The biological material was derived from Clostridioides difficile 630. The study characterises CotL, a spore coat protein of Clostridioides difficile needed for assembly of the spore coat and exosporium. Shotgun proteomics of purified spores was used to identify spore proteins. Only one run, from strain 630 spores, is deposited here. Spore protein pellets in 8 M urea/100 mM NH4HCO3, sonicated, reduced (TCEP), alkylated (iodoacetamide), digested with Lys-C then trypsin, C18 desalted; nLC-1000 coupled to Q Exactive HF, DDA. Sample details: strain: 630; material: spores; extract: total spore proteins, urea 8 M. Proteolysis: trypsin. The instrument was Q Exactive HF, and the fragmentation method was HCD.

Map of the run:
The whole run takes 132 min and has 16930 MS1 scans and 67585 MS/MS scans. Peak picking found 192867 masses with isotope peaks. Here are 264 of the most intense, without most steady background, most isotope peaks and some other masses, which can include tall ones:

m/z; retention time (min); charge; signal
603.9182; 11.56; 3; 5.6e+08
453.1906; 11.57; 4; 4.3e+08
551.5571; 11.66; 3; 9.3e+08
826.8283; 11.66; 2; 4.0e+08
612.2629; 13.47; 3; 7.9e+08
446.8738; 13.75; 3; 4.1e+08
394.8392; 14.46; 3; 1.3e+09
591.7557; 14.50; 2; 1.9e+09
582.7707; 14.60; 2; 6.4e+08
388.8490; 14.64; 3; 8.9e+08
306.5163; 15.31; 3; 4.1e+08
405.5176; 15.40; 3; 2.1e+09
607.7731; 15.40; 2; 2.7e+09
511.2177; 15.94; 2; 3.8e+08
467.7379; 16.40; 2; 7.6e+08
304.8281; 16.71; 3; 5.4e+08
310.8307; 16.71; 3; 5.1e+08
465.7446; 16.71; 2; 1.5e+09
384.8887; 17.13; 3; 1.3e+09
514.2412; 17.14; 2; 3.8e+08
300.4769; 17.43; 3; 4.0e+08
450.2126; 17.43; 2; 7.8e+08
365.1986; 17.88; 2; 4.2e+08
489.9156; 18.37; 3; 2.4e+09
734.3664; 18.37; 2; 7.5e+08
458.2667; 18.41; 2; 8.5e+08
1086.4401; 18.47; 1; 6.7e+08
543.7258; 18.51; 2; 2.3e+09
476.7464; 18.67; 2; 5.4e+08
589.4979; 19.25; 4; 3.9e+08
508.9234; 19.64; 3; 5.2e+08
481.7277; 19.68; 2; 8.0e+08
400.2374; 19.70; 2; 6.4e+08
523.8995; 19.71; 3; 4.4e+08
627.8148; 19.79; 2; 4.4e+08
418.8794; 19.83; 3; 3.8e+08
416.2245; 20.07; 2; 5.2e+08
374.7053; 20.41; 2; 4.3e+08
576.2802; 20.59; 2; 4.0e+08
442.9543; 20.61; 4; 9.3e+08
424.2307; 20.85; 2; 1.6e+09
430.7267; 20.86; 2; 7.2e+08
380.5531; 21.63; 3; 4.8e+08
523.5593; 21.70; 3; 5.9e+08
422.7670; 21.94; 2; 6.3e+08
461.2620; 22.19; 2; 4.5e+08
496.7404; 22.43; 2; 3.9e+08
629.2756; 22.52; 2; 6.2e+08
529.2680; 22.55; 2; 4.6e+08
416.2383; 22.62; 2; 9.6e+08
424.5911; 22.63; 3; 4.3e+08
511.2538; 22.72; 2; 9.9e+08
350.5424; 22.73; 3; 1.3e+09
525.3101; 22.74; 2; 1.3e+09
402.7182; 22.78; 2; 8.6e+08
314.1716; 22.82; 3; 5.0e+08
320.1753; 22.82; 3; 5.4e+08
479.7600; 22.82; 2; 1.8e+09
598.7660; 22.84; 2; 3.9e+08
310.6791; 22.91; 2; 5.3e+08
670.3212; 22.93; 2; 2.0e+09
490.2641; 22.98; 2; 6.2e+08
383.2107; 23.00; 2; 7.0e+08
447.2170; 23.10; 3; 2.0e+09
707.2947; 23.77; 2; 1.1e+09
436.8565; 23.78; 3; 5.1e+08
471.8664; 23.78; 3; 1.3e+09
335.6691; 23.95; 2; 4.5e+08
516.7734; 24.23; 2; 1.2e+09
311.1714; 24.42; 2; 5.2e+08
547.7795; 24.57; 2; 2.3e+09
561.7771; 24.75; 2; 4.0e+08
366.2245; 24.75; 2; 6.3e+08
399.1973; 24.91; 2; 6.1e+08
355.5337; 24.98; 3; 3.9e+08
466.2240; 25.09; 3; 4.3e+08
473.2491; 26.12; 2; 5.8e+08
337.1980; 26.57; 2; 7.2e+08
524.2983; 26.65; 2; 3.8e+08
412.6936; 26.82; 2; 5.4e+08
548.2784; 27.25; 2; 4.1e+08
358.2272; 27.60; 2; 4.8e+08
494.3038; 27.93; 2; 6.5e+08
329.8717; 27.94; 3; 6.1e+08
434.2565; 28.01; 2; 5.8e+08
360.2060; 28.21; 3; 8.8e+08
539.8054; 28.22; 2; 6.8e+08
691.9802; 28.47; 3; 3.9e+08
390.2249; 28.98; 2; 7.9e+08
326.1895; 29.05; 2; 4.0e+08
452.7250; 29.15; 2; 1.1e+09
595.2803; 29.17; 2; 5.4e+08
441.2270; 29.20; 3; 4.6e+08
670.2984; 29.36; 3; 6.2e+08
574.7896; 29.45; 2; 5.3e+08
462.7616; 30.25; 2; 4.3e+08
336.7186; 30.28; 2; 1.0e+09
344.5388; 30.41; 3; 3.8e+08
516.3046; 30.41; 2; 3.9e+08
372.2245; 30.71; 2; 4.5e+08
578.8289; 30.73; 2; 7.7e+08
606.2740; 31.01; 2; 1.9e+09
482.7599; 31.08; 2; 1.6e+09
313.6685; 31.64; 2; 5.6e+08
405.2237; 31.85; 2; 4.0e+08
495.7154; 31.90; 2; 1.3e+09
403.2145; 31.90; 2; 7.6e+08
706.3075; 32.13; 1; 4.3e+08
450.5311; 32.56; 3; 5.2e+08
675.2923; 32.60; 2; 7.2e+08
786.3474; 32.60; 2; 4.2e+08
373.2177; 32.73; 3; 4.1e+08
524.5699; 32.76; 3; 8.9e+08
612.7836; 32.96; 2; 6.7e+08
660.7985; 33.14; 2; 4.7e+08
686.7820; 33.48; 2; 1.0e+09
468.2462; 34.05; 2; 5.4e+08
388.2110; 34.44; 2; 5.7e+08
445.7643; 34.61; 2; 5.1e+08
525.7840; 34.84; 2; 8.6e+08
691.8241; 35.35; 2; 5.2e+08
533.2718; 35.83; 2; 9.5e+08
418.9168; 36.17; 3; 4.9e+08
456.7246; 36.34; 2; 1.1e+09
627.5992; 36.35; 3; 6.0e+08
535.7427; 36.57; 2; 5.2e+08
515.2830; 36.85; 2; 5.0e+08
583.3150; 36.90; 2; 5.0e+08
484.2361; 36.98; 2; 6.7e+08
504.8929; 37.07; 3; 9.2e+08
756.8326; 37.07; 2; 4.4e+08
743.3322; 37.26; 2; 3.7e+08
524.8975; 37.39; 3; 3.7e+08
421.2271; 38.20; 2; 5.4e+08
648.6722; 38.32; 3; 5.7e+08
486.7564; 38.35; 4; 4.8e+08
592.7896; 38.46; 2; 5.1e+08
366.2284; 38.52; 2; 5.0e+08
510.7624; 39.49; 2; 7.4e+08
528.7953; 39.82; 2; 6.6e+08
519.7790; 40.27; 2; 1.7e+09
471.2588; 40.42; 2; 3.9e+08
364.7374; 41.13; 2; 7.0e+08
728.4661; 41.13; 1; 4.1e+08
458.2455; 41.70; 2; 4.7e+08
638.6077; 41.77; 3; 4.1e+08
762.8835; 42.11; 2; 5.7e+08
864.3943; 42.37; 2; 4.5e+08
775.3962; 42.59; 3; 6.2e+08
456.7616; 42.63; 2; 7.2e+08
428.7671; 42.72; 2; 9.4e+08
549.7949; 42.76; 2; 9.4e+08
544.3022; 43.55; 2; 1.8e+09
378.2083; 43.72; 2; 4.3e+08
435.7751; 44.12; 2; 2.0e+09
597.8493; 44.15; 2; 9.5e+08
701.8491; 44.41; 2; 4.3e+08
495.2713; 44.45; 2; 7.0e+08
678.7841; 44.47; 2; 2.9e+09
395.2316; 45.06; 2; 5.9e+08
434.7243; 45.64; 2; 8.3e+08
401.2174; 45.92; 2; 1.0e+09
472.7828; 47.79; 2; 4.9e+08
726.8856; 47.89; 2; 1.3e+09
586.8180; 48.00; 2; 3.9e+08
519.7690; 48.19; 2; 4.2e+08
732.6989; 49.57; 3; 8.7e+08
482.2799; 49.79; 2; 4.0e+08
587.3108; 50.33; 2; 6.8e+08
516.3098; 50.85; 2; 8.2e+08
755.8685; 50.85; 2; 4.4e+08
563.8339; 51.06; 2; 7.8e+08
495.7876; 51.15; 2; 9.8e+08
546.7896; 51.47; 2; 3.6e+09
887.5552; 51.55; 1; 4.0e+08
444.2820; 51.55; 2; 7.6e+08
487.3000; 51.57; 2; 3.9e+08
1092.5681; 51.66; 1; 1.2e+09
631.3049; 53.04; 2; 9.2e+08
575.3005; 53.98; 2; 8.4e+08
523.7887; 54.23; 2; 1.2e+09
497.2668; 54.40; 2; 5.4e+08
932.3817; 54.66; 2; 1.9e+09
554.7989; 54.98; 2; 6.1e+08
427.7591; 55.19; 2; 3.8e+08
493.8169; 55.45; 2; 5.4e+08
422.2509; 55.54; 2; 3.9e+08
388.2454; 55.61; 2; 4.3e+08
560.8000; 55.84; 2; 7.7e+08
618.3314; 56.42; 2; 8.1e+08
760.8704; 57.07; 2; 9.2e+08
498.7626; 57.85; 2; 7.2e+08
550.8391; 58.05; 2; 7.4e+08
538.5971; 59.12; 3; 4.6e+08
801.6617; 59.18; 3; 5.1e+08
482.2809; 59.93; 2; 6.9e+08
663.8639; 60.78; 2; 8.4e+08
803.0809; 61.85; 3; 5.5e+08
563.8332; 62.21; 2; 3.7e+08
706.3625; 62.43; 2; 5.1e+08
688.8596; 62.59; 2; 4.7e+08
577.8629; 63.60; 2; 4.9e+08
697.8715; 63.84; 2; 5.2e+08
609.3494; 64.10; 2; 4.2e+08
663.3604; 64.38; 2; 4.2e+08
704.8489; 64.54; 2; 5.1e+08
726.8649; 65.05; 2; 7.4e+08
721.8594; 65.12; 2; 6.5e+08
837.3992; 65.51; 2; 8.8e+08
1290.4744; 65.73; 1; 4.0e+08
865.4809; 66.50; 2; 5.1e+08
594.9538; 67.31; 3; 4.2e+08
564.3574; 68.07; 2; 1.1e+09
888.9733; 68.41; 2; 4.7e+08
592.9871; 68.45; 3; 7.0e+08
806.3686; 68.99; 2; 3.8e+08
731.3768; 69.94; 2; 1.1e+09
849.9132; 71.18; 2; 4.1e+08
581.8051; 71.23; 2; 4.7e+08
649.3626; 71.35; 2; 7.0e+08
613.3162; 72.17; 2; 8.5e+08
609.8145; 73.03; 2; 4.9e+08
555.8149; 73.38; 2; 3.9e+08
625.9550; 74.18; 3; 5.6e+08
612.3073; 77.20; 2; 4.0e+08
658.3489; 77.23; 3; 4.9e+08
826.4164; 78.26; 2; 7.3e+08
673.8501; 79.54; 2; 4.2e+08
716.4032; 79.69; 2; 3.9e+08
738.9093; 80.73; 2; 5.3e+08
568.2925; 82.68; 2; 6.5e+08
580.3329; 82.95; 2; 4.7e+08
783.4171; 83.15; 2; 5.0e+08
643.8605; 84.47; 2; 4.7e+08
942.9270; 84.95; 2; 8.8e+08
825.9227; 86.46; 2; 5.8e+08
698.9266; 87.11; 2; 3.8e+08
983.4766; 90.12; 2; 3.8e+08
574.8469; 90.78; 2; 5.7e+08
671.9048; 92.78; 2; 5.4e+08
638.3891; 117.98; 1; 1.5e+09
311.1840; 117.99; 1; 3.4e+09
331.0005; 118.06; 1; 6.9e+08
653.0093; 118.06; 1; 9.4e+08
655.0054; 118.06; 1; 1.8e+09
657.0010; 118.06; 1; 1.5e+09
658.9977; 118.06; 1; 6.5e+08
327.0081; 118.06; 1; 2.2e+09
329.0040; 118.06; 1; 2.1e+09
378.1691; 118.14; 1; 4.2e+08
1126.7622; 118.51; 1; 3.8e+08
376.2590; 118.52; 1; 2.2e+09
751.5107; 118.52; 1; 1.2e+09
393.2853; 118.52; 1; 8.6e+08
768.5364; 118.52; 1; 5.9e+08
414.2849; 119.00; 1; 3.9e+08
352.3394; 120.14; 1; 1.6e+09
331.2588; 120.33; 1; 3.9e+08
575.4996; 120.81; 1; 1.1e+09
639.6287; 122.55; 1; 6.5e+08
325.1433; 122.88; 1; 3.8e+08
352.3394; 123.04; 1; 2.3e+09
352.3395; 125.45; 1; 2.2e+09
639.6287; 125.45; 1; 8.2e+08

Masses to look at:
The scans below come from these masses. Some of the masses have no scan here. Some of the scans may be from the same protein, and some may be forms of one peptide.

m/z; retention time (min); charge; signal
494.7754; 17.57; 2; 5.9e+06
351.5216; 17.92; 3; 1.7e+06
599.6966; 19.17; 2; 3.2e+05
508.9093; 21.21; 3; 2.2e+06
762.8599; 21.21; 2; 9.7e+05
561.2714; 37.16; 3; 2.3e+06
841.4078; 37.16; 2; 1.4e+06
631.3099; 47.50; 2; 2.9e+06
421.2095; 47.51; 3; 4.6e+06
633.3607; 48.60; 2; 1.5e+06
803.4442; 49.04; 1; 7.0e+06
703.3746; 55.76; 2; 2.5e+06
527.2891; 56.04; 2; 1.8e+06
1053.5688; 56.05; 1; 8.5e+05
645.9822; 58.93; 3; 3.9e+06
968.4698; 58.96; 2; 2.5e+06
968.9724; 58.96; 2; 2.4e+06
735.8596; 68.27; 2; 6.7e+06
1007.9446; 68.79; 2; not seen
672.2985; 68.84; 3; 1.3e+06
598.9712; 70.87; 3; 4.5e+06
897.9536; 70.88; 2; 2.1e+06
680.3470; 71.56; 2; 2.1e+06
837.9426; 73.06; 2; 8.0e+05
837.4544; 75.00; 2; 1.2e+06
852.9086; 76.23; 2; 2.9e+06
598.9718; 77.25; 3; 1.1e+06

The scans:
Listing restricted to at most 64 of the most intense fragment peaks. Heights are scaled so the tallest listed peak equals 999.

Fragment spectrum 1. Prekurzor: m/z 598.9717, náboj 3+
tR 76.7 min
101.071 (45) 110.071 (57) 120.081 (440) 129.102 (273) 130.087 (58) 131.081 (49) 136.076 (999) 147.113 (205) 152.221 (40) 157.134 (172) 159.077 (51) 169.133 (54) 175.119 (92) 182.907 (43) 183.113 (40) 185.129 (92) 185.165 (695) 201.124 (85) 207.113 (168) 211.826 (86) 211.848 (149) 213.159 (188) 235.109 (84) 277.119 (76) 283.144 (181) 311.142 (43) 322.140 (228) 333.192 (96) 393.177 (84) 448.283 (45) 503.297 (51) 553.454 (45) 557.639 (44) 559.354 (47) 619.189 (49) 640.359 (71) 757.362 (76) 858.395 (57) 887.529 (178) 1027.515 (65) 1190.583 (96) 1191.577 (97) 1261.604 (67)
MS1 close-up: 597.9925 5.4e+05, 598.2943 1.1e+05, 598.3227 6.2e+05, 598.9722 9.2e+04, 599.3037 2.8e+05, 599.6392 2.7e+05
Rank 1: VISAYAYC[Carbamidomethyl]NLHGLWK 99%
Identified fragments:
147.113	y1
333.192	y2
503.297	y4
640.359	y5
1027.515	y8
1190.583	y9
1261.604	y10
213.159	b2
129.102	y1-H2O
130.087	y1-NH3
185.165	a2
131.081	int. SA-CO
159.077	int. SA
183.113	int. IS-H2O
201.124	int. IS
207.113	int. AY-CO
235.109	int. AY
322.140	int. SAY
393.177	int. SAYA
110.071	Imm-H
136.076	Imm-Y
1191.577	y9 iso1

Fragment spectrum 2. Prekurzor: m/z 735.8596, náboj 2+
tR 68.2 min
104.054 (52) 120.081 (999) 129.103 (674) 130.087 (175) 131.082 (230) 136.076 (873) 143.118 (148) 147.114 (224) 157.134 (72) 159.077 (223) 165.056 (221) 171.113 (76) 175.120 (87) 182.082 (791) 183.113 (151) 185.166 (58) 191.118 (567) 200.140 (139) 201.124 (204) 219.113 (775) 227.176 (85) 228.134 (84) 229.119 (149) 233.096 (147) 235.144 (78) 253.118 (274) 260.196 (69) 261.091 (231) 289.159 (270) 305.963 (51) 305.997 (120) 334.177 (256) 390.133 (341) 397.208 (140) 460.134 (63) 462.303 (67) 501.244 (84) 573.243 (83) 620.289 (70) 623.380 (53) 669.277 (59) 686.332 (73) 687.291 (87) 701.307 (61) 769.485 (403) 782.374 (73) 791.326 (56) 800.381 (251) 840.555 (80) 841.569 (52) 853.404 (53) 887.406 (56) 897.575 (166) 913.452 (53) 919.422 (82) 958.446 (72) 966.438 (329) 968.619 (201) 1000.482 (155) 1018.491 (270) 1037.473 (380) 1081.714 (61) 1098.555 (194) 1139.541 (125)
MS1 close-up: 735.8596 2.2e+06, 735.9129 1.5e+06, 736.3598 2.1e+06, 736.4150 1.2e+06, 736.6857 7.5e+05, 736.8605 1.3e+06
Rank 1: FALNDDDKVISAY 99%
Identified fragments:
182.082	y1
253.118	y2
1139.541	y10
219.113	b2
791.326	b7
919.422	b8
1018.491	b9
1000.482	b9-H2O
501.244	b9-NH3²⁺
191.118	a2
460.134	int. NDDD
120.081	Imm-F
136.076	Imm-Y

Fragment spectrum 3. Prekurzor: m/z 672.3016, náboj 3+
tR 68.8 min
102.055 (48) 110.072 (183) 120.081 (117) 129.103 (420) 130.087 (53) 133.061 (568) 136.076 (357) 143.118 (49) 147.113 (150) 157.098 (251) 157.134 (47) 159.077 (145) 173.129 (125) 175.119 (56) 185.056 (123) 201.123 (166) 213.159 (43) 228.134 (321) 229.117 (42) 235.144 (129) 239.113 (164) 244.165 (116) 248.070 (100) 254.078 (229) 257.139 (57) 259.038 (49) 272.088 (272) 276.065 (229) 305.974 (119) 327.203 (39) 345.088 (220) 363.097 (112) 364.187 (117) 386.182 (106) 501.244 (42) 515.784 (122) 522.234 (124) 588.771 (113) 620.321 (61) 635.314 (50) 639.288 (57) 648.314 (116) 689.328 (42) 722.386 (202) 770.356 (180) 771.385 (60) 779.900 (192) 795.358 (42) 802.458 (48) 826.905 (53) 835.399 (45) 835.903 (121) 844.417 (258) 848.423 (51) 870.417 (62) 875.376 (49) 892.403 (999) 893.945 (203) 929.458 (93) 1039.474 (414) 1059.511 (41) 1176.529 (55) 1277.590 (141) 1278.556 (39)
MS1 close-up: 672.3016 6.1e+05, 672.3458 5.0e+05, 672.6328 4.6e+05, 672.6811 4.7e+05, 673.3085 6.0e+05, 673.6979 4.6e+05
Rank 1: DC[Carbamidomethyl]SIYVTHFPC[Carbamidomethyl]LNC[Carbamidomethyl]TK 99%
Identified fragments:
147.113	y1
522.234	y4
635.314	y5
795.358	y6
892.403	y7
1039.474	y8
1176.529	y9
588.771	y9²⁺
1277.590	y10
639.288	y10²⁺
770.356	y12²⁺
826.905	y13²⁺
870.417	y14²⁺
276.065	b2
363.097	b3
129.103	y1-H2O
130.087	y1-NH3
875.376	y7-NH3
345.088	b3-H2O
248.070	a2
173.129	int. SI-CO
201.123	int. SI
228.134	int. LN
239.113	int. TH
364.187	int. SIY
386.182	int. THF
501.244	int. YVTH
110.072	Imm-H
120.081	Imm-F
136.076	Imm-Y

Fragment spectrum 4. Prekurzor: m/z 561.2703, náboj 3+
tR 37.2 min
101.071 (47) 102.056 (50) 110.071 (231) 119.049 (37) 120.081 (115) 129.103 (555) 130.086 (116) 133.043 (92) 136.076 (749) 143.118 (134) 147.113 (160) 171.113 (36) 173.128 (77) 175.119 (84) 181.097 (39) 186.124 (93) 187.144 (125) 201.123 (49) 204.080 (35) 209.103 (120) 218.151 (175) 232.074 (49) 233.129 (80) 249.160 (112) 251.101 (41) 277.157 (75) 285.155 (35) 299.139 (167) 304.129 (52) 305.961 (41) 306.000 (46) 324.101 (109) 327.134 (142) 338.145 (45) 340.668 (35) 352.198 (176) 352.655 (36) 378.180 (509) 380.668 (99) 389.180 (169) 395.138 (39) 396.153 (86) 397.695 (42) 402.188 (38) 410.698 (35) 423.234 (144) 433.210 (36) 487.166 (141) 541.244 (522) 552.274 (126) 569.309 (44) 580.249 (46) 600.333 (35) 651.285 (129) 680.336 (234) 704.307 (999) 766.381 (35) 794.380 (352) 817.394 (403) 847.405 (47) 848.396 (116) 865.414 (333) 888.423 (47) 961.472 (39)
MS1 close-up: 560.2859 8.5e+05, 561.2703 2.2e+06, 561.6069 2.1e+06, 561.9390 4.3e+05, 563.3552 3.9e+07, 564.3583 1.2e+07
Rank 1: TIHAEQNALYYC[Carbamidomethyl]AK 99%
Identified fragments:
147.113	y1
218.151	y2
378.180	y3
541.244	y4
704.307	y5
352.655	y5²⁺
817.394	y6
888.423	y7
352.198	b3
423.234	b4
552.274	b5
680.336	b6
340.668	b6²⁺
794.380	b7
397.695	b7²⁺
865.414	b8
433.210	b8²⁺
129.103	y1-H2O
130.086	y1-NH3
201.123	y2-NH3
389.180	b7-NH3²⁺
847.405	b8-H2O
848.396	b8-NH3
961.472	b9-NH3
187.144	a2
766.381	a7
204.080	int. C[Carbamidomethyl]A-CO
209.103	int. HA
232.074	int. C[Carbamidomethyl]A
249.160	int. LY-CO
277.157	int. LY
299.139	int. YY-CO
324.101	int. YC[Carbamidomethyl]
327.134	int. YY
338.145	int. HAE
395.138	int. YC[Carbamidomethyl]A
487.166	int. YYC[Carbamidomethyl]
101.071	Imm-Q
102.056	Imm-E
110.071	Imm-H
133.043	Imm-C(cam)
136.076	Imm-Y

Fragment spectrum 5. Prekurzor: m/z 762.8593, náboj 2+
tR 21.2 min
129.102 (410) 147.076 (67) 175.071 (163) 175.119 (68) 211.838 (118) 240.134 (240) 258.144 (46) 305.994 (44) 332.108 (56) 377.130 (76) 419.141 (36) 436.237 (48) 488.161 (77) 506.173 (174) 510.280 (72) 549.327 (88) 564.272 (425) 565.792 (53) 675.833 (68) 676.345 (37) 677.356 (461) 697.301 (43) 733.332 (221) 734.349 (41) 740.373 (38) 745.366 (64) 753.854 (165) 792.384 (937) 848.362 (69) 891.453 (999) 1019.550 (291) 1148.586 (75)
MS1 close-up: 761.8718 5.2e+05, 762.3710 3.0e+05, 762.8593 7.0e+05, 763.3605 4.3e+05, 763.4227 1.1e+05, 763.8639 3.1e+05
Rank 1: SSSDEKVDISTNSR 99%
Identified fragments:
175.119	y1
564.272	y5
677.356	y6
792.384	y7
891.453	y8
1019.550	y9
510.280	y9²⁺
1148.586	y10
675.833	y12²⁺
175.071	b2
377.130	b4
506.173	b5
733.332	b7
848.362	b8
565.792	y10-H2O²⁺
488.161	b5-H2O
147.076	a2
753.854	prec-H2O²⁺
240.134	int. EK-H2O
258.144	int. EK
332.108	int. SDE
419.141	int. SSDE

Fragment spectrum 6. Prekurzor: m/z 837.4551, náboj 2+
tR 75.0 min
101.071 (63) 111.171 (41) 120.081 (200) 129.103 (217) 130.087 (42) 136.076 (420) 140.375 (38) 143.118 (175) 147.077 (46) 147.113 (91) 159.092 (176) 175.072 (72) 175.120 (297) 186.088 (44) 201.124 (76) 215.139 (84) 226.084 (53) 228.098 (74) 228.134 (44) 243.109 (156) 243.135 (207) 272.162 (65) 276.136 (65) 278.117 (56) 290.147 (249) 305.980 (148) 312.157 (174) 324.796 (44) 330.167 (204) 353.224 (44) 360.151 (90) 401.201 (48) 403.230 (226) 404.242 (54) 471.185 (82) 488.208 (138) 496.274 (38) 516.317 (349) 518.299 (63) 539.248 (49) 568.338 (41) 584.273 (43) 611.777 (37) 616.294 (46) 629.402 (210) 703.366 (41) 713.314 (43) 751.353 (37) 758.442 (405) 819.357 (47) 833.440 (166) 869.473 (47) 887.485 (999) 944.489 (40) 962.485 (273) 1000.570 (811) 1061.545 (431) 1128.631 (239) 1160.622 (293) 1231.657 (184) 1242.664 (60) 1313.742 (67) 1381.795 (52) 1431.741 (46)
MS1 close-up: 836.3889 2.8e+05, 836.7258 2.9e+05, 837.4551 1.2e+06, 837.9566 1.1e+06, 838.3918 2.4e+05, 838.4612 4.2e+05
Rank 1: LESLAVVESIDNGTVK 99%
Identified fragments:
147.113	y1
518.299	y5
833.440	y8
962.485	y9
1061.545	y10
1160.622	y11
1231.657	y12
243.135	b2
330.167	b3
129.103	y1-H2O
130.087	y1-NH3
616.294	y6-NH3
312.157	b3-H2O
496.274	b5-H2O
215.139	a2
272.162	int. SLA

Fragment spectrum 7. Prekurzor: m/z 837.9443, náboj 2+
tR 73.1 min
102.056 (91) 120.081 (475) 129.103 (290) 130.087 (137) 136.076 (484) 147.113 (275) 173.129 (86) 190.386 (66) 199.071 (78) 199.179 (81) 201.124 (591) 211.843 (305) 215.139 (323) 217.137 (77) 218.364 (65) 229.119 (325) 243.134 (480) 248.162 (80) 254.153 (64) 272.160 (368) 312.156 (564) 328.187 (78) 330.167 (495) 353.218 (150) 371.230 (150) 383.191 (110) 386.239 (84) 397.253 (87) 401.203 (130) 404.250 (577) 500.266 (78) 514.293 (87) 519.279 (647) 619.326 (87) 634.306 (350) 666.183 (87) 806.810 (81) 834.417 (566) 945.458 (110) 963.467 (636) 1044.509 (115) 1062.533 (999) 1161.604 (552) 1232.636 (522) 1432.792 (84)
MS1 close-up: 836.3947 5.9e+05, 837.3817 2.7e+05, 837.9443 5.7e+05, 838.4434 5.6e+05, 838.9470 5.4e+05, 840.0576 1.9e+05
Compared with scan 6, the neutral mass is about 0.98 Da heavier. The peaks in common include scan 6's b2, b3 and y1. Moved by the same mass: that scan's y5 to 519.279, y8 to 834.417, y9 to 963.467, y10 to 1062.533, y11 to 1161.604.
Rank 1: LESLAVVESIDN[Deamidated]GTVK 99%
Identified fragments:
147.113	y1
404.250	y4
519.279	y5
634.306	y6
834.417	y8
963.467	y9
1062.533	y10
1161.604	y11
1232.636	y12
243.134	b2
330.167	b3
514.293	b5
129.103	y1-H2O
130.087	y1-NH3
386.239	y4-H2O
945.458	y9-H2O
312.156	b3-H2O
215.139	a2
173.129	int. SL-CO
201.124	int. SL
229.119	int. VE
272.160	int. SLA
328.187	int. VVE
371.230	int. SLAV
401.203	int. ESLA
102.056	Imm-E

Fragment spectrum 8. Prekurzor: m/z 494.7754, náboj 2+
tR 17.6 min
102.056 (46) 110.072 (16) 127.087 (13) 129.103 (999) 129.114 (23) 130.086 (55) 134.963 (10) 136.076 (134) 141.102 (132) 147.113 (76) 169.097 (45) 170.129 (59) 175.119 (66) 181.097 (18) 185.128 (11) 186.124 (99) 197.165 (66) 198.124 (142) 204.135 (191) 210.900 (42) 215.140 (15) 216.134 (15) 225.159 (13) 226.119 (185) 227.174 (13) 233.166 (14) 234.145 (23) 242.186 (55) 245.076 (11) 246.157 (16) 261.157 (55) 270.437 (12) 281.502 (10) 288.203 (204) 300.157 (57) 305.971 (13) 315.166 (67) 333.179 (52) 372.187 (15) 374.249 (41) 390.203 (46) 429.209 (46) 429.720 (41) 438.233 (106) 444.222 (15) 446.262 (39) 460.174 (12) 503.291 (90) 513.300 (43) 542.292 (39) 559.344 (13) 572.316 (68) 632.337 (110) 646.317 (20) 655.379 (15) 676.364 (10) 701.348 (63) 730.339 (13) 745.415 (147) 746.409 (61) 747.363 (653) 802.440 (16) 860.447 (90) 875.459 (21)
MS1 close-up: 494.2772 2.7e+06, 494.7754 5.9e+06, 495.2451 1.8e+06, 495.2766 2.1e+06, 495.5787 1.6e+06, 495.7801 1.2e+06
Rank 1: LKDELQSR 95%
Identified fragments:
175.119	y1
503.291	y4
632.337	y5
747.363	y6
875.459	y7
438.233	y7²⁺
242.186	b2
730.339	y6-NH3
429.720	y7-NH3²⁺
225.159	b2-NH3
102.056	Imm-E
129.114	Imm-R

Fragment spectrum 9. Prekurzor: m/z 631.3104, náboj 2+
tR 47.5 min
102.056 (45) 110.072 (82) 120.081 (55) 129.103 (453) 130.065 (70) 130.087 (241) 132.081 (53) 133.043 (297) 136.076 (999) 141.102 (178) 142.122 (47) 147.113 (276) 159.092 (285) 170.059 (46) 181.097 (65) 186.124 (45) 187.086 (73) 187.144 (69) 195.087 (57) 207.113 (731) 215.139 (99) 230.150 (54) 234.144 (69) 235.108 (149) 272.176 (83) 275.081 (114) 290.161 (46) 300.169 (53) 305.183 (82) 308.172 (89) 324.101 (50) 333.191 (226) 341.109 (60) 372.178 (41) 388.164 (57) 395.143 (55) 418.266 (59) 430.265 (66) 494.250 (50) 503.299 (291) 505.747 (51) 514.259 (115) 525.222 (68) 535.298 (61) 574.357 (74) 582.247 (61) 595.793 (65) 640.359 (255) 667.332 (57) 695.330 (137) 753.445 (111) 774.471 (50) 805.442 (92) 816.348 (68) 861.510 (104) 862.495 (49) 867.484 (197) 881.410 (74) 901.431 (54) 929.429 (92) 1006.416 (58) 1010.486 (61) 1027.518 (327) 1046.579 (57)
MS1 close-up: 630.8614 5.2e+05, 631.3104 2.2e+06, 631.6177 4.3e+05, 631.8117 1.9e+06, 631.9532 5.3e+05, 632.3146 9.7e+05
Relative to scan 1, this peptide measures about 533.29 Da lighter. The peaks in common include that scan's y1, y2, y4, y5 and y8.
Rank 1: AYC[Carbamidomethyl]NLHGLWK 99%
Identified fragments:
147.113	y1
333.191	y2
503.299	y4
640.359	y5
753.445	y6
867.484	y7
1027.518	y8
514.259	y8²⁺
595.793	y9²⁺
235.108	b2
395.143	b3
816.348	b7
929.429	b8
129.103	y1-H2O
130.087	y1-NH3
1010.486	y8-NH3
505.747	y8-NH3²⁺
207.113	a2
901.431	a8
195.087	int. HG
272.176	int. LW-CO
275.081	int. C[Carbamidomethyl]N
300.169	int. LW
308.172	int. LHG
324.101	int. YC[Carbamidomethyl]
388.164	int. C[Carbamidomethyl]NL
494.250	int. HGLW
525.222	int. C[Carbamidomethyl]NLH
110.072	Imm-H
133.043	Imm-C(cam)
136.076	Imm-Y
159.092	Imm-W

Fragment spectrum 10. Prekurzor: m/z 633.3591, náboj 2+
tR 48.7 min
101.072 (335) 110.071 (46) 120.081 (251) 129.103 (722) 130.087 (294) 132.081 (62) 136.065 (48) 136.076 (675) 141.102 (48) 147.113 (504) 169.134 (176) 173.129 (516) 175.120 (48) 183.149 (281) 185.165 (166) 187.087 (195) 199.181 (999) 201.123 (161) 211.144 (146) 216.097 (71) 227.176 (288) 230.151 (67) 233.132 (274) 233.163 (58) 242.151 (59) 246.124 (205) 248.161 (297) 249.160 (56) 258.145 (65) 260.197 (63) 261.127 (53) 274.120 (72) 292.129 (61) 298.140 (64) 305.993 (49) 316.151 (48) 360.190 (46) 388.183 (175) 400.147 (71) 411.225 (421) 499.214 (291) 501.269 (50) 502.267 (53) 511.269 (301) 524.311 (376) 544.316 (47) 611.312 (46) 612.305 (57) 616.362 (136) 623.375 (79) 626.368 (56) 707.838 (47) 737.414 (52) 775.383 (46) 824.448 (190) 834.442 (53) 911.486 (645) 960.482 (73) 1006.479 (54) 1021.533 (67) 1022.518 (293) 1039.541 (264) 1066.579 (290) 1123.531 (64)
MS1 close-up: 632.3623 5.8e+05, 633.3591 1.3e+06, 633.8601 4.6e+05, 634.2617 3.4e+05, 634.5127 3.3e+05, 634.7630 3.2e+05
Rank 1: LLQSSNVLYTK 99%
Identified fragments:
147.113	y1
248.161	y2
411.225	y3
524.311	y4
623.375	y5
737.414	y6
824.448	y7
911.486	y8
1039.541	y9
227.176	b2
129.103	y1-H2O
130.087	y1-NH3
230.151	y2-H2O
1021.533	y9-H2O
1022.518	y9-NH3
511.269	y9-H2O²⁺
199.181	a2
216.097	int. QS
242.151	int. LQ
388.183	int. SSNV
101.072	Imm-Q
136.076	Imm-Y

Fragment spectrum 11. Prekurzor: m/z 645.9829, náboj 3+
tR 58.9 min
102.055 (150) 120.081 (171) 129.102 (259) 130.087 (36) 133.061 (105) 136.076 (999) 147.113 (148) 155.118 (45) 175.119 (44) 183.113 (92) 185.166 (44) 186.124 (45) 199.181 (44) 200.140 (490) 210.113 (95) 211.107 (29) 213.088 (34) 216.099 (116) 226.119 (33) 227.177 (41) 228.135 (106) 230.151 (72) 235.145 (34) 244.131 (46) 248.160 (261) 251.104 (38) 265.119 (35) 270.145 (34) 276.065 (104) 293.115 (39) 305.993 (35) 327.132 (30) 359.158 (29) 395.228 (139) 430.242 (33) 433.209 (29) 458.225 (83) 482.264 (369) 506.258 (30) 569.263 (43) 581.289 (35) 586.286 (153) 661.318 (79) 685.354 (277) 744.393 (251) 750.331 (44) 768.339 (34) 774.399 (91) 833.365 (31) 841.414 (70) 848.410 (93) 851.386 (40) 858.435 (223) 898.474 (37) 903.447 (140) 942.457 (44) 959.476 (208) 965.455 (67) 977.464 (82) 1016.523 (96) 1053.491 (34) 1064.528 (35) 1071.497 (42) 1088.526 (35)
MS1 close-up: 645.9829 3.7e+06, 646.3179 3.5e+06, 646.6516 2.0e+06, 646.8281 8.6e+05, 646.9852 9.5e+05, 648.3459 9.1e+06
Rank 1: NLDKDVYETNVYSFTK 99%
Identified fragments:
147.113	y1
248.160	y2
395.228	y3
482.264	y4
744.393	y6
858.435	y7
959.476	y8
1088.526	y9
228.135	b2
586.286	b5
685.354	b6
848.410	b7
977.464	b8
129.102	y1-H2O
130.087	y1-NH3
230.151	y2-H2O
841.414	y7-NH3
942.457	y8-NH3
1071.497	y9-NH3
211.107	b2-NH3
569.263	b5-NH3
200.140	a2
216.099	int. TN
244.131	int. DK
251.104	int. YS
265.119	int. YE-CO
293.115	int. YE
359.158	int. DKD
458.225	int. DKDV
506.258	int. KDVY
102.055	Imm-E
120.081	Imm-F
136.076	Imm-Y

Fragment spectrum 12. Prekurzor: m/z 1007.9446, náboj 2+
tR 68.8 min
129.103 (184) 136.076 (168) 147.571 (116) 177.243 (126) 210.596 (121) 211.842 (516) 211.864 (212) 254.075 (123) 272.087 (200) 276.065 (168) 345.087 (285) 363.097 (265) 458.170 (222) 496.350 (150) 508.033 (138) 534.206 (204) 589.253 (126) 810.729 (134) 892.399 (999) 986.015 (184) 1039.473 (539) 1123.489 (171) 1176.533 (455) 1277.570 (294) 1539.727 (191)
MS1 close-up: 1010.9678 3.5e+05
The same neutral mass as scan 3, at another charge and at about the same time. The peaks in common include scan 3's b2, b3, y7, y8, y9 and y10.
Rank 1: DC[Carbamidomethyl]SIYVTHFPC[Carbamidomethyl]LNC[Carbamidomethyl]TK 90%
Identified fragments:
892.399	y7
1039.473	y8
1176.533	y9
1277.570	y10
1539.727	y12
276.065	b2
363.097	b3
1123.489	b9
129.103	y1-H2O
345.087	b3-H2O
458.170	b4-H2O
136.076	Imm-Y

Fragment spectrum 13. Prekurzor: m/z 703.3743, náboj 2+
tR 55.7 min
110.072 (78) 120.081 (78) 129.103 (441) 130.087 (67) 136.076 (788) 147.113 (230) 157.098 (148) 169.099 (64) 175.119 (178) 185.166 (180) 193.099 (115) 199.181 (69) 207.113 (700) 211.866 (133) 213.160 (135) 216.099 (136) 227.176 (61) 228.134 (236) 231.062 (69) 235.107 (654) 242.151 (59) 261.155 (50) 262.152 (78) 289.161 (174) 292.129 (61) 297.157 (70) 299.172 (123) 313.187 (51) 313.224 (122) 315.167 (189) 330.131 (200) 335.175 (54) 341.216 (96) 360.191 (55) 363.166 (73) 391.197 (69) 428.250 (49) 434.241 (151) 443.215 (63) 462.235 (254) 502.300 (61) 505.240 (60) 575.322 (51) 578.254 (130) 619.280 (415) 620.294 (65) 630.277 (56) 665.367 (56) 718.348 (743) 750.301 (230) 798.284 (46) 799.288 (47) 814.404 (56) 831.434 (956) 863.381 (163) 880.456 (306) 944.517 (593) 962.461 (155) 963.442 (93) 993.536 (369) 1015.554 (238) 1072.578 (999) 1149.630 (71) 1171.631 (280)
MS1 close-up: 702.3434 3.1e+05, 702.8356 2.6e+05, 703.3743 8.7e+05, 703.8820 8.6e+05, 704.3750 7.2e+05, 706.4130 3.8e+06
Rank 1: AYVGAIIVNSENR 99%
Identified fragments:
175.119	y1
289.161	y2
505.240	y4
619.280	y5
718.348	y6
831.434	y7
944.517	y8
1015.554	y9
1072.578	y10
1171.631	y11
235.107	b2
391.197	b4
462.235	b5
575.322	b6
814.404	y7-NH3
207.113	a2
434.241	a5
129.103	int. VG-CO
157.098	int. VG
185.166	int. IV-CO
199.181	int. II-CO
213.160	int. IV
227.176	int. II
228.134	int. VGA
242.151	int. GAI
341.216	int. VGAI
136.076	Imm-Y

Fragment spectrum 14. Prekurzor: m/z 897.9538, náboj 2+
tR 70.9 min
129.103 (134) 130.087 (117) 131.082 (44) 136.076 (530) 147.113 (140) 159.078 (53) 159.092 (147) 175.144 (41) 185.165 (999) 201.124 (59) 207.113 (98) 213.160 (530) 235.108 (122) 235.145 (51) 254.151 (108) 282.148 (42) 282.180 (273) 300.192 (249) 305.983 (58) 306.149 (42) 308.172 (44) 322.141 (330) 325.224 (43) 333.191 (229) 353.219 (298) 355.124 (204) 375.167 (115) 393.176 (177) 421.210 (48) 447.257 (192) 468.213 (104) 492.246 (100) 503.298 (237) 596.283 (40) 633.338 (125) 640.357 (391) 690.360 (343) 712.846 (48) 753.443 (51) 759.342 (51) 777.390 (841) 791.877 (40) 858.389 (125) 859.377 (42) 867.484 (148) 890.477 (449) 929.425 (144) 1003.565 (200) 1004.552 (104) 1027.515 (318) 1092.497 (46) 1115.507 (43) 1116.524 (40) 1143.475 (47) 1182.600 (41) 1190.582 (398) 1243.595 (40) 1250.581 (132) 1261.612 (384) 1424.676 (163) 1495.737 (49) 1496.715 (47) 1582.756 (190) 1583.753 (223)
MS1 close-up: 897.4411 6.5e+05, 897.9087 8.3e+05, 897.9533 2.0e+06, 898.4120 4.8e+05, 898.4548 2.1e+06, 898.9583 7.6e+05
The same neutral mass as scan 1, at another charge, but 6 min earlier. The peaks in common include that scan's b2, y1, y2, y4, y5, y8, y9 and y10.
Rank 1: VISAYAYC[Carbamidomethyl]NLHGLWK 99%
Identified fragments:
147.113	y1
333.191	y2
503.298	y4
640.357	y5
753.443	y6
867.484	y7
1027.515	y8
1190.582	y9
1261.612	y10
1424.676	y11
712.846	y11²⁺
1495.737	y12
1582.756	y13
791.877	y13²⁺
213.160	b2
300.192	b3
129.103	y1-H2O
130.087	y1-NH3
282.180	b3-H2O
353.219	b4-H2O
185.165	a2
131.082	int. SA-CO
159.078	int. SA
201.124	int. IS
207.113	int. AY-CO
235.108	int. AY
308.172	int. LHG
322.141	int. SAY
393.176	int. SAYA
136.076	Imm-Y
159.092	Imm-W
1583.753	y13 iso1

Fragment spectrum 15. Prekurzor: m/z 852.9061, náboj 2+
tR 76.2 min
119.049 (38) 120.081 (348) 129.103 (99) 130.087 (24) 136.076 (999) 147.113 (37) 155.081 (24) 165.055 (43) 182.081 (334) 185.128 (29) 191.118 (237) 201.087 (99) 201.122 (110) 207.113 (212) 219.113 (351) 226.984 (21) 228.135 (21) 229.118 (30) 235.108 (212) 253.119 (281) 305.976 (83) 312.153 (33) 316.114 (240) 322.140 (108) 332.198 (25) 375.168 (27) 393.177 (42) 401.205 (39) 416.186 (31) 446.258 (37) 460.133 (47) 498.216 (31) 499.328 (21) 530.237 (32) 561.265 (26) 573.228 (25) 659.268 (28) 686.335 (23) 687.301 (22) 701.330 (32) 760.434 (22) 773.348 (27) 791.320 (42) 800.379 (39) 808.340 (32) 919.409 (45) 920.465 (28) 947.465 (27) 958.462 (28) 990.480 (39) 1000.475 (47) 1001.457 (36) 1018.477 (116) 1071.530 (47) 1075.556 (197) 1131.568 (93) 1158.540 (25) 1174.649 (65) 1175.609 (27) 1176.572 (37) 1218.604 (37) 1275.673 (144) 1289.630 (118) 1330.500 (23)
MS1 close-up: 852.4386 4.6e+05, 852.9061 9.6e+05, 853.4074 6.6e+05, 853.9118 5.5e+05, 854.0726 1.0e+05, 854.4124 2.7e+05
Compared with scan 2, this peptide measures about 234.09 Da heavier. Recurring here: scan 2's b2, b7, b8, b9, y1 and y2.
Rank 1: FALNDDDKVISAYAY 99%
Identified fragments:
182.081	y1
253.119	y2
416.186	y3
219.113	b2
332.198	b3
561.265	b5
791.320	b7
919.409	b8
1018.477	b9
1131.568	b10
1218.604	b11
1289.630	b12
235.108	y2-H2O
659.268	b6-NH3
1000.475	b9-H2O
1001.457	b9-NH3
191.118	a2
185.128	int. AL
201.122	int. IS
228.135	int. LN
322.140	int. SAY
393.177	int. SAYA
460.133	int. NDDD
120.081	Imm-F
136.076	Imm-Y

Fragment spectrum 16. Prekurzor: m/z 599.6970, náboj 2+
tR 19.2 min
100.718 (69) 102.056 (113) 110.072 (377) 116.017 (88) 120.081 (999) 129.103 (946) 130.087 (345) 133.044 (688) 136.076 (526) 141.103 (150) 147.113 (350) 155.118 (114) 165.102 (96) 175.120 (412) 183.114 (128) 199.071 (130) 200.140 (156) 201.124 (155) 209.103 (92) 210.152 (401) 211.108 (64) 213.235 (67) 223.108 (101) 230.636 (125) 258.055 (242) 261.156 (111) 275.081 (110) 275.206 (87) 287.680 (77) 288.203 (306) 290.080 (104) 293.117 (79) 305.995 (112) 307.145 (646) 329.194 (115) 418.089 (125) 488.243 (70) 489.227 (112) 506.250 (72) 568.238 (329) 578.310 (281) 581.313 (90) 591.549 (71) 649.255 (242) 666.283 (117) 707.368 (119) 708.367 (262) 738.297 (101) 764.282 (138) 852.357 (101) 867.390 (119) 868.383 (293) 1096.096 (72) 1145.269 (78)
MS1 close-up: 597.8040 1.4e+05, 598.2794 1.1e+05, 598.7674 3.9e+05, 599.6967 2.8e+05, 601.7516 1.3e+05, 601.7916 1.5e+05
Rank 1: no peptide assigned

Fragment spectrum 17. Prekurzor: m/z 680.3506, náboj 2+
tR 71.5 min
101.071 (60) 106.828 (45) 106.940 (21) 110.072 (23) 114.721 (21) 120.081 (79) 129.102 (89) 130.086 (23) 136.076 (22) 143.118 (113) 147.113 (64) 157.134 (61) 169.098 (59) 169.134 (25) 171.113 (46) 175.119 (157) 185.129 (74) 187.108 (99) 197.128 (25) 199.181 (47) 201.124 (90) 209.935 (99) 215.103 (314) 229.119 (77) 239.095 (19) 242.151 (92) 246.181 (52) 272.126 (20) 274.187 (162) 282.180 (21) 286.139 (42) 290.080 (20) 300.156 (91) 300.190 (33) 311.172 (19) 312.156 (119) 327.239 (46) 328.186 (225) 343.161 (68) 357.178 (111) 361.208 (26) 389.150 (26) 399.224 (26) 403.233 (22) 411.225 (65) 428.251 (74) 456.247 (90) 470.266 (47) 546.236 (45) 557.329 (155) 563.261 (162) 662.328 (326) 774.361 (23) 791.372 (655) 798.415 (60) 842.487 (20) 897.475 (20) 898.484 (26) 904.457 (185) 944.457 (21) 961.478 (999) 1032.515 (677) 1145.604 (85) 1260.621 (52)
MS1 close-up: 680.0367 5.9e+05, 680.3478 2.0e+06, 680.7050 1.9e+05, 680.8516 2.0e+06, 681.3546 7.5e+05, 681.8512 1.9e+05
Rank 1: VDIAGIEVC[Carbamidomethyl]EVR 99%
Identified fragments:
175.119	y1
274.187	y2
403.233	y3
563.261	y4
662.328	y5
791.372	y6
904.457	y7
961.478	y8
1032.515	y9
1145.604	y10
1260.621	y11
215.103	b2
328.186	b3
399.224	b4
456.247	b5
546.236	y4-NH3
944.457	y8-NH3
187.108	a2
300.190	a3
428.251	a5
143.118	int. GI-CO
157.134	int. IA-CO
171.113	int. GI
185.129	int. IA
201.124	int. DI-CO
229.119	int. DI
242.151	int. IAG
290.080	int. C[Carbamidomethyl]E
300.156	int. DIA
357.178	int. DIAG
389.150	int. EVC[Carbamidomethyl]

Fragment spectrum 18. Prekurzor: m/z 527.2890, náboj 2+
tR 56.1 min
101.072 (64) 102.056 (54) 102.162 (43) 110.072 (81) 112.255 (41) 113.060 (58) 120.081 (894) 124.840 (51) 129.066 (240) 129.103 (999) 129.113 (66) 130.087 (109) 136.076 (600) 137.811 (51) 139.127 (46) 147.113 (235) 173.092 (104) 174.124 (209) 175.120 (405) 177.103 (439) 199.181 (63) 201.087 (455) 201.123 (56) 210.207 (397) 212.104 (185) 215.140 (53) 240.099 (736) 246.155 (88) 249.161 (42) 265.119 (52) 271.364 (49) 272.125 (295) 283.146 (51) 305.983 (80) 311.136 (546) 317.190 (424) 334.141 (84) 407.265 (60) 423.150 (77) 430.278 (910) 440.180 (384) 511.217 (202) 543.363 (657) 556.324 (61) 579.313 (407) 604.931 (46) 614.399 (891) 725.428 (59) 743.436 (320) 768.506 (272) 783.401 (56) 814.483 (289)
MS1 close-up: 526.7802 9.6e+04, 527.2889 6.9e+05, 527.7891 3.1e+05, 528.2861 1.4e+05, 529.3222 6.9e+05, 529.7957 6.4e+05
Rank 1: [Gln->pyro-Glu]-QQAEAIIAAR 99%
Identified fragments:
175.120	y1
246.155	y2
317.190	y3
430.278	y4
543.363	y5
614.399	y6
743.436	y7
814.483	y8
240.099	b2
311.136	b3
440.180	b4
511.217	b5
725.428	y7-H2O
423.150	b4-NH3
212.104	a2
173.092	int. AE-CO
201.087	int. AE
272.125	int. AEA
101.072	Imm-Q
102.056	Imm-E
129.113	Imm-R

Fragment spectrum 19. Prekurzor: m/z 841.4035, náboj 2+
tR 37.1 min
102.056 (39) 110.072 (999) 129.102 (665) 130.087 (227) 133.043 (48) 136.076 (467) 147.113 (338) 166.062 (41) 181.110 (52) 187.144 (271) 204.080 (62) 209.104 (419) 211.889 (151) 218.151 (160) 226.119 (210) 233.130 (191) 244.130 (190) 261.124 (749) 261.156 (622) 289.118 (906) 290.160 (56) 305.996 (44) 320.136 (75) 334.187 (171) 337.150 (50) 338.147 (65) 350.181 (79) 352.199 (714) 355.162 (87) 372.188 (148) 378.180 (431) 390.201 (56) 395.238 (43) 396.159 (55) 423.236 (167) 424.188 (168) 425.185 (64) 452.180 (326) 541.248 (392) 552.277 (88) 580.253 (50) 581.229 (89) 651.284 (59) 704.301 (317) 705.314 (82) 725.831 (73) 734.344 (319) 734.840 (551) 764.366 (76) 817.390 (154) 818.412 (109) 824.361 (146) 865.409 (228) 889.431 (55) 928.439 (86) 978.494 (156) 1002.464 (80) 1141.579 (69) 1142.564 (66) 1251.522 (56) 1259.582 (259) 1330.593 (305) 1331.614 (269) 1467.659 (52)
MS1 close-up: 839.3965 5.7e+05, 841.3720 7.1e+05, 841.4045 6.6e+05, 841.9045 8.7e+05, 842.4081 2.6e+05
Same neutral mass as scan 4, in a different charge state and at about the same time. Shared peaks include that scan's b5, b8, y1, y2, y3, y4, y5 and y6.
Rank 1: TIHAEQNALYYC[Carbamidomethyl]AK 99%
Identified fragments:
147.113	y1
218.151	y2
378.180	y3
541.248	y4
704.301	y5
817.390	y6
1002.464	y8
1259.582	y10
1330.593	y11
1467.659	y12
734.344	y12²⁺
352.199	b3
423.236	b4
552.277	b5
865.409	b8
978.494	b9
1141.579	b10
129.102	y1-H2O
130.087	y1-NH3
725.831	y12-NH3²⁺
334.187	b3-H2O
187.144	a2
395.238	a4
181.110	int. HA-CO
209.104	int. HA
320.136	int. HAE-H2O
338.147	int. HAE
102.056	Imm-E
110.072	Imm-H
133.043	Imm-C(cam)
136.076	Imm-Y
734.840	y12²⁺ iso1

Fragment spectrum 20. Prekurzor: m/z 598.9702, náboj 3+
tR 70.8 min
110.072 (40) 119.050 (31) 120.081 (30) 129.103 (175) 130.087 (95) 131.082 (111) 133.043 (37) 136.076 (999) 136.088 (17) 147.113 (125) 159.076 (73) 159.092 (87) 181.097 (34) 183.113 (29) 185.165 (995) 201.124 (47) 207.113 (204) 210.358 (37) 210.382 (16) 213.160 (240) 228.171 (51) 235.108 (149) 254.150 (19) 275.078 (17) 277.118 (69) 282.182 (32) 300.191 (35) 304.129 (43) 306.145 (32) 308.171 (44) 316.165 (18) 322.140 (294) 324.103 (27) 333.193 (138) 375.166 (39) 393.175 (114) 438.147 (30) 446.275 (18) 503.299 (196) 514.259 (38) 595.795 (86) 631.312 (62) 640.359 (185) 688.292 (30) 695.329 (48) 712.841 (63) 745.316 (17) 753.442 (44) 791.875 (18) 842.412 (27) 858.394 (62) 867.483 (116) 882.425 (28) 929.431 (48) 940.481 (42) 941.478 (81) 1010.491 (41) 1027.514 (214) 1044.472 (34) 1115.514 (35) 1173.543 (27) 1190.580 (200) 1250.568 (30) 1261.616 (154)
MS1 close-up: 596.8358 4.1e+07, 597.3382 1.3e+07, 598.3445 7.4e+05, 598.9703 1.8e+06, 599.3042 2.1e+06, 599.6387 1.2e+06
Same neutral mass as scan 14, in a different charge state and at about the same time. The peaks in common include scan 14's y5, y6, y7, y8, y9, y10, y11²⁺ and y13²⁺.
Rank 1: VISAYAYC[Carbamidomethyl]NLHGLWK 99%
Identified fragments:
147.113	y1
333.193	y2
446.275	y3
503.299	y4
640.359	y5
753.442	y6
867.483	y7
1027.514	y8
514.259	y8²⁺
1190.580	y9
595.795	y9²⁺
1261.616	y10
631.312	y10²⁺
712.841	y11²⁺
791.875	y13²⁺
213.160	b2
300.191	b3
129.103	y1-H2O
130.087	y1-NH3
316.165	y2-NH3
1010.491	y8-NH3
1173.543	y9-NH3
282.182	b3-H2O
185.165	a2
131.082	int. SA-CO
159.076	int. SA
183.113	int. IS-H2O
201.124	int. IS
207.113	int. AY-CO
235.108	int. AY
304.129	int. SAY-H2O
306.145	int. AYA
308.171	int. LHG
322.140	int. SAY
324.103	int. YC[Carbamidomethyl]
393.175	int. SAYA
438.147	int. YC[Carbamidomethyl]N
110.072	Imm-H
133.043	Imm-C(cam)
136.076	Imm-Y
159.092	Imm-W

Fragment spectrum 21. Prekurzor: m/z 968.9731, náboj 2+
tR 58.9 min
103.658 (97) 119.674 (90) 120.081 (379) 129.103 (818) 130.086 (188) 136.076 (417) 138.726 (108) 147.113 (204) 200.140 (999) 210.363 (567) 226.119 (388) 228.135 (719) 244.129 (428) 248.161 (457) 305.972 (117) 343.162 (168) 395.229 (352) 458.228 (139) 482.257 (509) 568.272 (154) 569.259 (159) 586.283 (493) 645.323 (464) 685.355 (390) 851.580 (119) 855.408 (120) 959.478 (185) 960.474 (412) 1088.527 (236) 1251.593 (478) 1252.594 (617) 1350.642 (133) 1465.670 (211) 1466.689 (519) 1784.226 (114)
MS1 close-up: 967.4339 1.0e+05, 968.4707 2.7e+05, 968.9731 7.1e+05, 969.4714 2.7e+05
Rank 1: NLDKDVYETNVYSFTK picked at isotope +1 99%
Identified fragments:
147.113	y1
248.161	y2
395.229	y3
482.257	y4
645.323	y5
959.478	y8
1088.527	y9
1251.593	y10
1350.642	y11
1465.670	y12
228.135	b2
343.162	b3
586.283	b5
685.355	b6
129.103	y1-H2O
130.086	y1-NH3
568.272	b5-H2O
569.259	b5-NH3
200.140	a2
244.129	int. DK
458.228	int. DKDV
120.081	Imm-F
136.076	Imm-Y
960.474	y8 iso1
1252.594	y10 iso1

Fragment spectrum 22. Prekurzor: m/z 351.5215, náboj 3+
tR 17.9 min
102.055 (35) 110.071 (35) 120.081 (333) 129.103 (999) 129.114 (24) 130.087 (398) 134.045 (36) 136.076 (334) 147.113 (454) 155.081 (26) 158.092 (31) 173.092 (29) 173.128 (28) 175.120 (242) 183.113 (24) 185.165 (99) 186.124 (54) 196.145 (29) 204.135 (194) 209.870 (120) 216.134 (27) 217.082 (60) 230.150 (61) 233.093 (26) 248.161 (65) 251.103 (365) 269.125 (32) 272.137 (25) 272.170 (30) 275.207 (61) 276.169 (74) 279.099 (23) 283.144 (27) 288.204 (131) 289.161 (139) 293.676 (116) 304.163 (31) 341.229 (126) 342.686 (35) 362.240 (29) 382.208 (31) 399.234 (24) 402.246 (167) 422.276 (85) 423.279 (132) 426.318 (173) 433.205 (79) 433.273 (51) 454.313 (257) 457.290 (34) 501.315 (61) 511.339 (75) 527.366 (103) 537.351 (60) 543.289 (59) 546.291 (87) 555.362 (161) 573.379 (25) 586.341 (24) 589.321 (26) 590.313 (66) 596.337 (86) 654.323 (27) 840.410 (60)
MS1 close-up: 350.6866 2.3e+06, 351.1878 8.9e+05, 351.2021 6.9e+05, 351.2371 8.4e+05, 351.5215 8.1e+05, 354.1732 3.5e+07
Rank 1: unassigned

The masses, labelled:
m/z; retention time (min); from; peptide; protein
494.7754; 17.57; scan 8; LKDELQSR; Membrane protein (Q17ZX3)
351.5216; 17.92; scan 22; unknown; -
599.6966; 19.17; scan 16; unknown; -
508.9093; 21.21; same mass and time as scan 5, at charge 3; SSSDEKVDISTNSR; Membrane protein (Q17ZX3)
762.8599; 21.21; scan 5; SSSDEKVDISTNSR; Membrane protein (Q17ZX3)
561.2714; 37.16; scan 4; TIHAEQNALYYC[Carbamidomethyl]AK; dCMP deaminase (Q187L0)
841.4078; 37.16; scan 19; TIHAEQNALYYC[Carbamidomethyl]AK; dCMP deaminase (Q187L0)
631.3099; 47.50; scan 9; AYC[Carbamidomethyl]NLHGLWK; rbo
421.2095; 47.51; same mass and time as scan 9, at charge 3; AYC[Carbamidomethyl]NLHGLWK; rbo
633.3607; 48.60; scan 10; LLQSSNVLYTK; dCMP deaminase (Q187L0)
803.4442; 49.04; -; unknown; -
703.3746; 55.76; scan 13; AYVGAIIVNSENR; dCMP deaminase (Q187L0)
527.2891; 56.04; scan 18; [Gln->pyro-Glu]-QQAEAIIAAR; Membrane protein (Q17ZX3)
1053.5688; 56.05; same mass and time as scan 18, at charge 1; [Gln->pyro-Glu]-QQAEAIIAAR; Membrane protein (Q17ZX3)
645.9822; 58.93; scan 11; NLDKDVYETNVYSFTK; xpt
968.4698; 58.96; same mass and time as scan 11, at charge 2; NLDKDVYETNVYSFTK; xpt
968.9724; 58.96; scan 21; NLDKDVYETNVYSFTK picked at isotope +1; xpt
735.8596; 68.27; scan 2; FALNDDDKVISAY; rbo
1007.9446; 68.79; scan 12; DC[Carbamidomethyl]SIYVTHFPC[Carbamidomethyl]LNC[Carbamidomethyl]TK; dCMP deaminase (Q187L0)
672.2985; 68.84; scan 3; DC[Carbamidomethyl]SIYVTHFPC[Carbamidomethyl]LNC[Carbamidomethyl]TK; dCMP deaminase (Q187L0)
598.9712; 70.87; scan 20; VISAYAYC[Carbamidomethyl]NLHGLWK; rbo
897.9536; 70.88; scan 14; VISAYAYC[Carbamidomethyl]NLHGLWK; rbo
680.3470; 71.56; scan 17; VDIAGIEVC[Carbamidomethyl]EVR; Membrane protein (Q17ZX3)
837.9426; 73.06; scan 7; LESLAVVESIDN[Deamidated]GTVK; xpt
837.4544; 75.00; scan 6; LESLAVVESIDNGTVK; xpt
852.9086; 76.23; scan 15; FALNDDDKVISAYAY; rbo
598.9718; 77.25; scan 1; VISAYAYC[Carbamidomethyl]NLHGLWK; rbo

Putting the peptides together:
- Scans 1, 2, 9, 14, 15 and 20: 4 peptides of Desulfoferrodoxin (rbo, Q18A22). These scans cover residues 103-125 of its 128 residues.
- Scans 3, 4, 10, 12, 13 and 19: 4 peptides of dCMP deaminase (CD630_18990, Q187L0). These scans cover residues 31-43, 74-87, 94-109 and 134-144 of its 145 residues.
- Scans 5, 8, 17 and 18: 4 peptides of Membrane protein (CD630_32280, Q17ZX3). These scans cover residues 120-133, 225-244 and 262-271 of its 329 residues.
- Scans 6, 7, 11 and 21: 2 peptides of Xanthine phosphoribosyltransferase (xpt, Q185K4). These scans cover residues 87-102 and 173-188 of its 190 residues.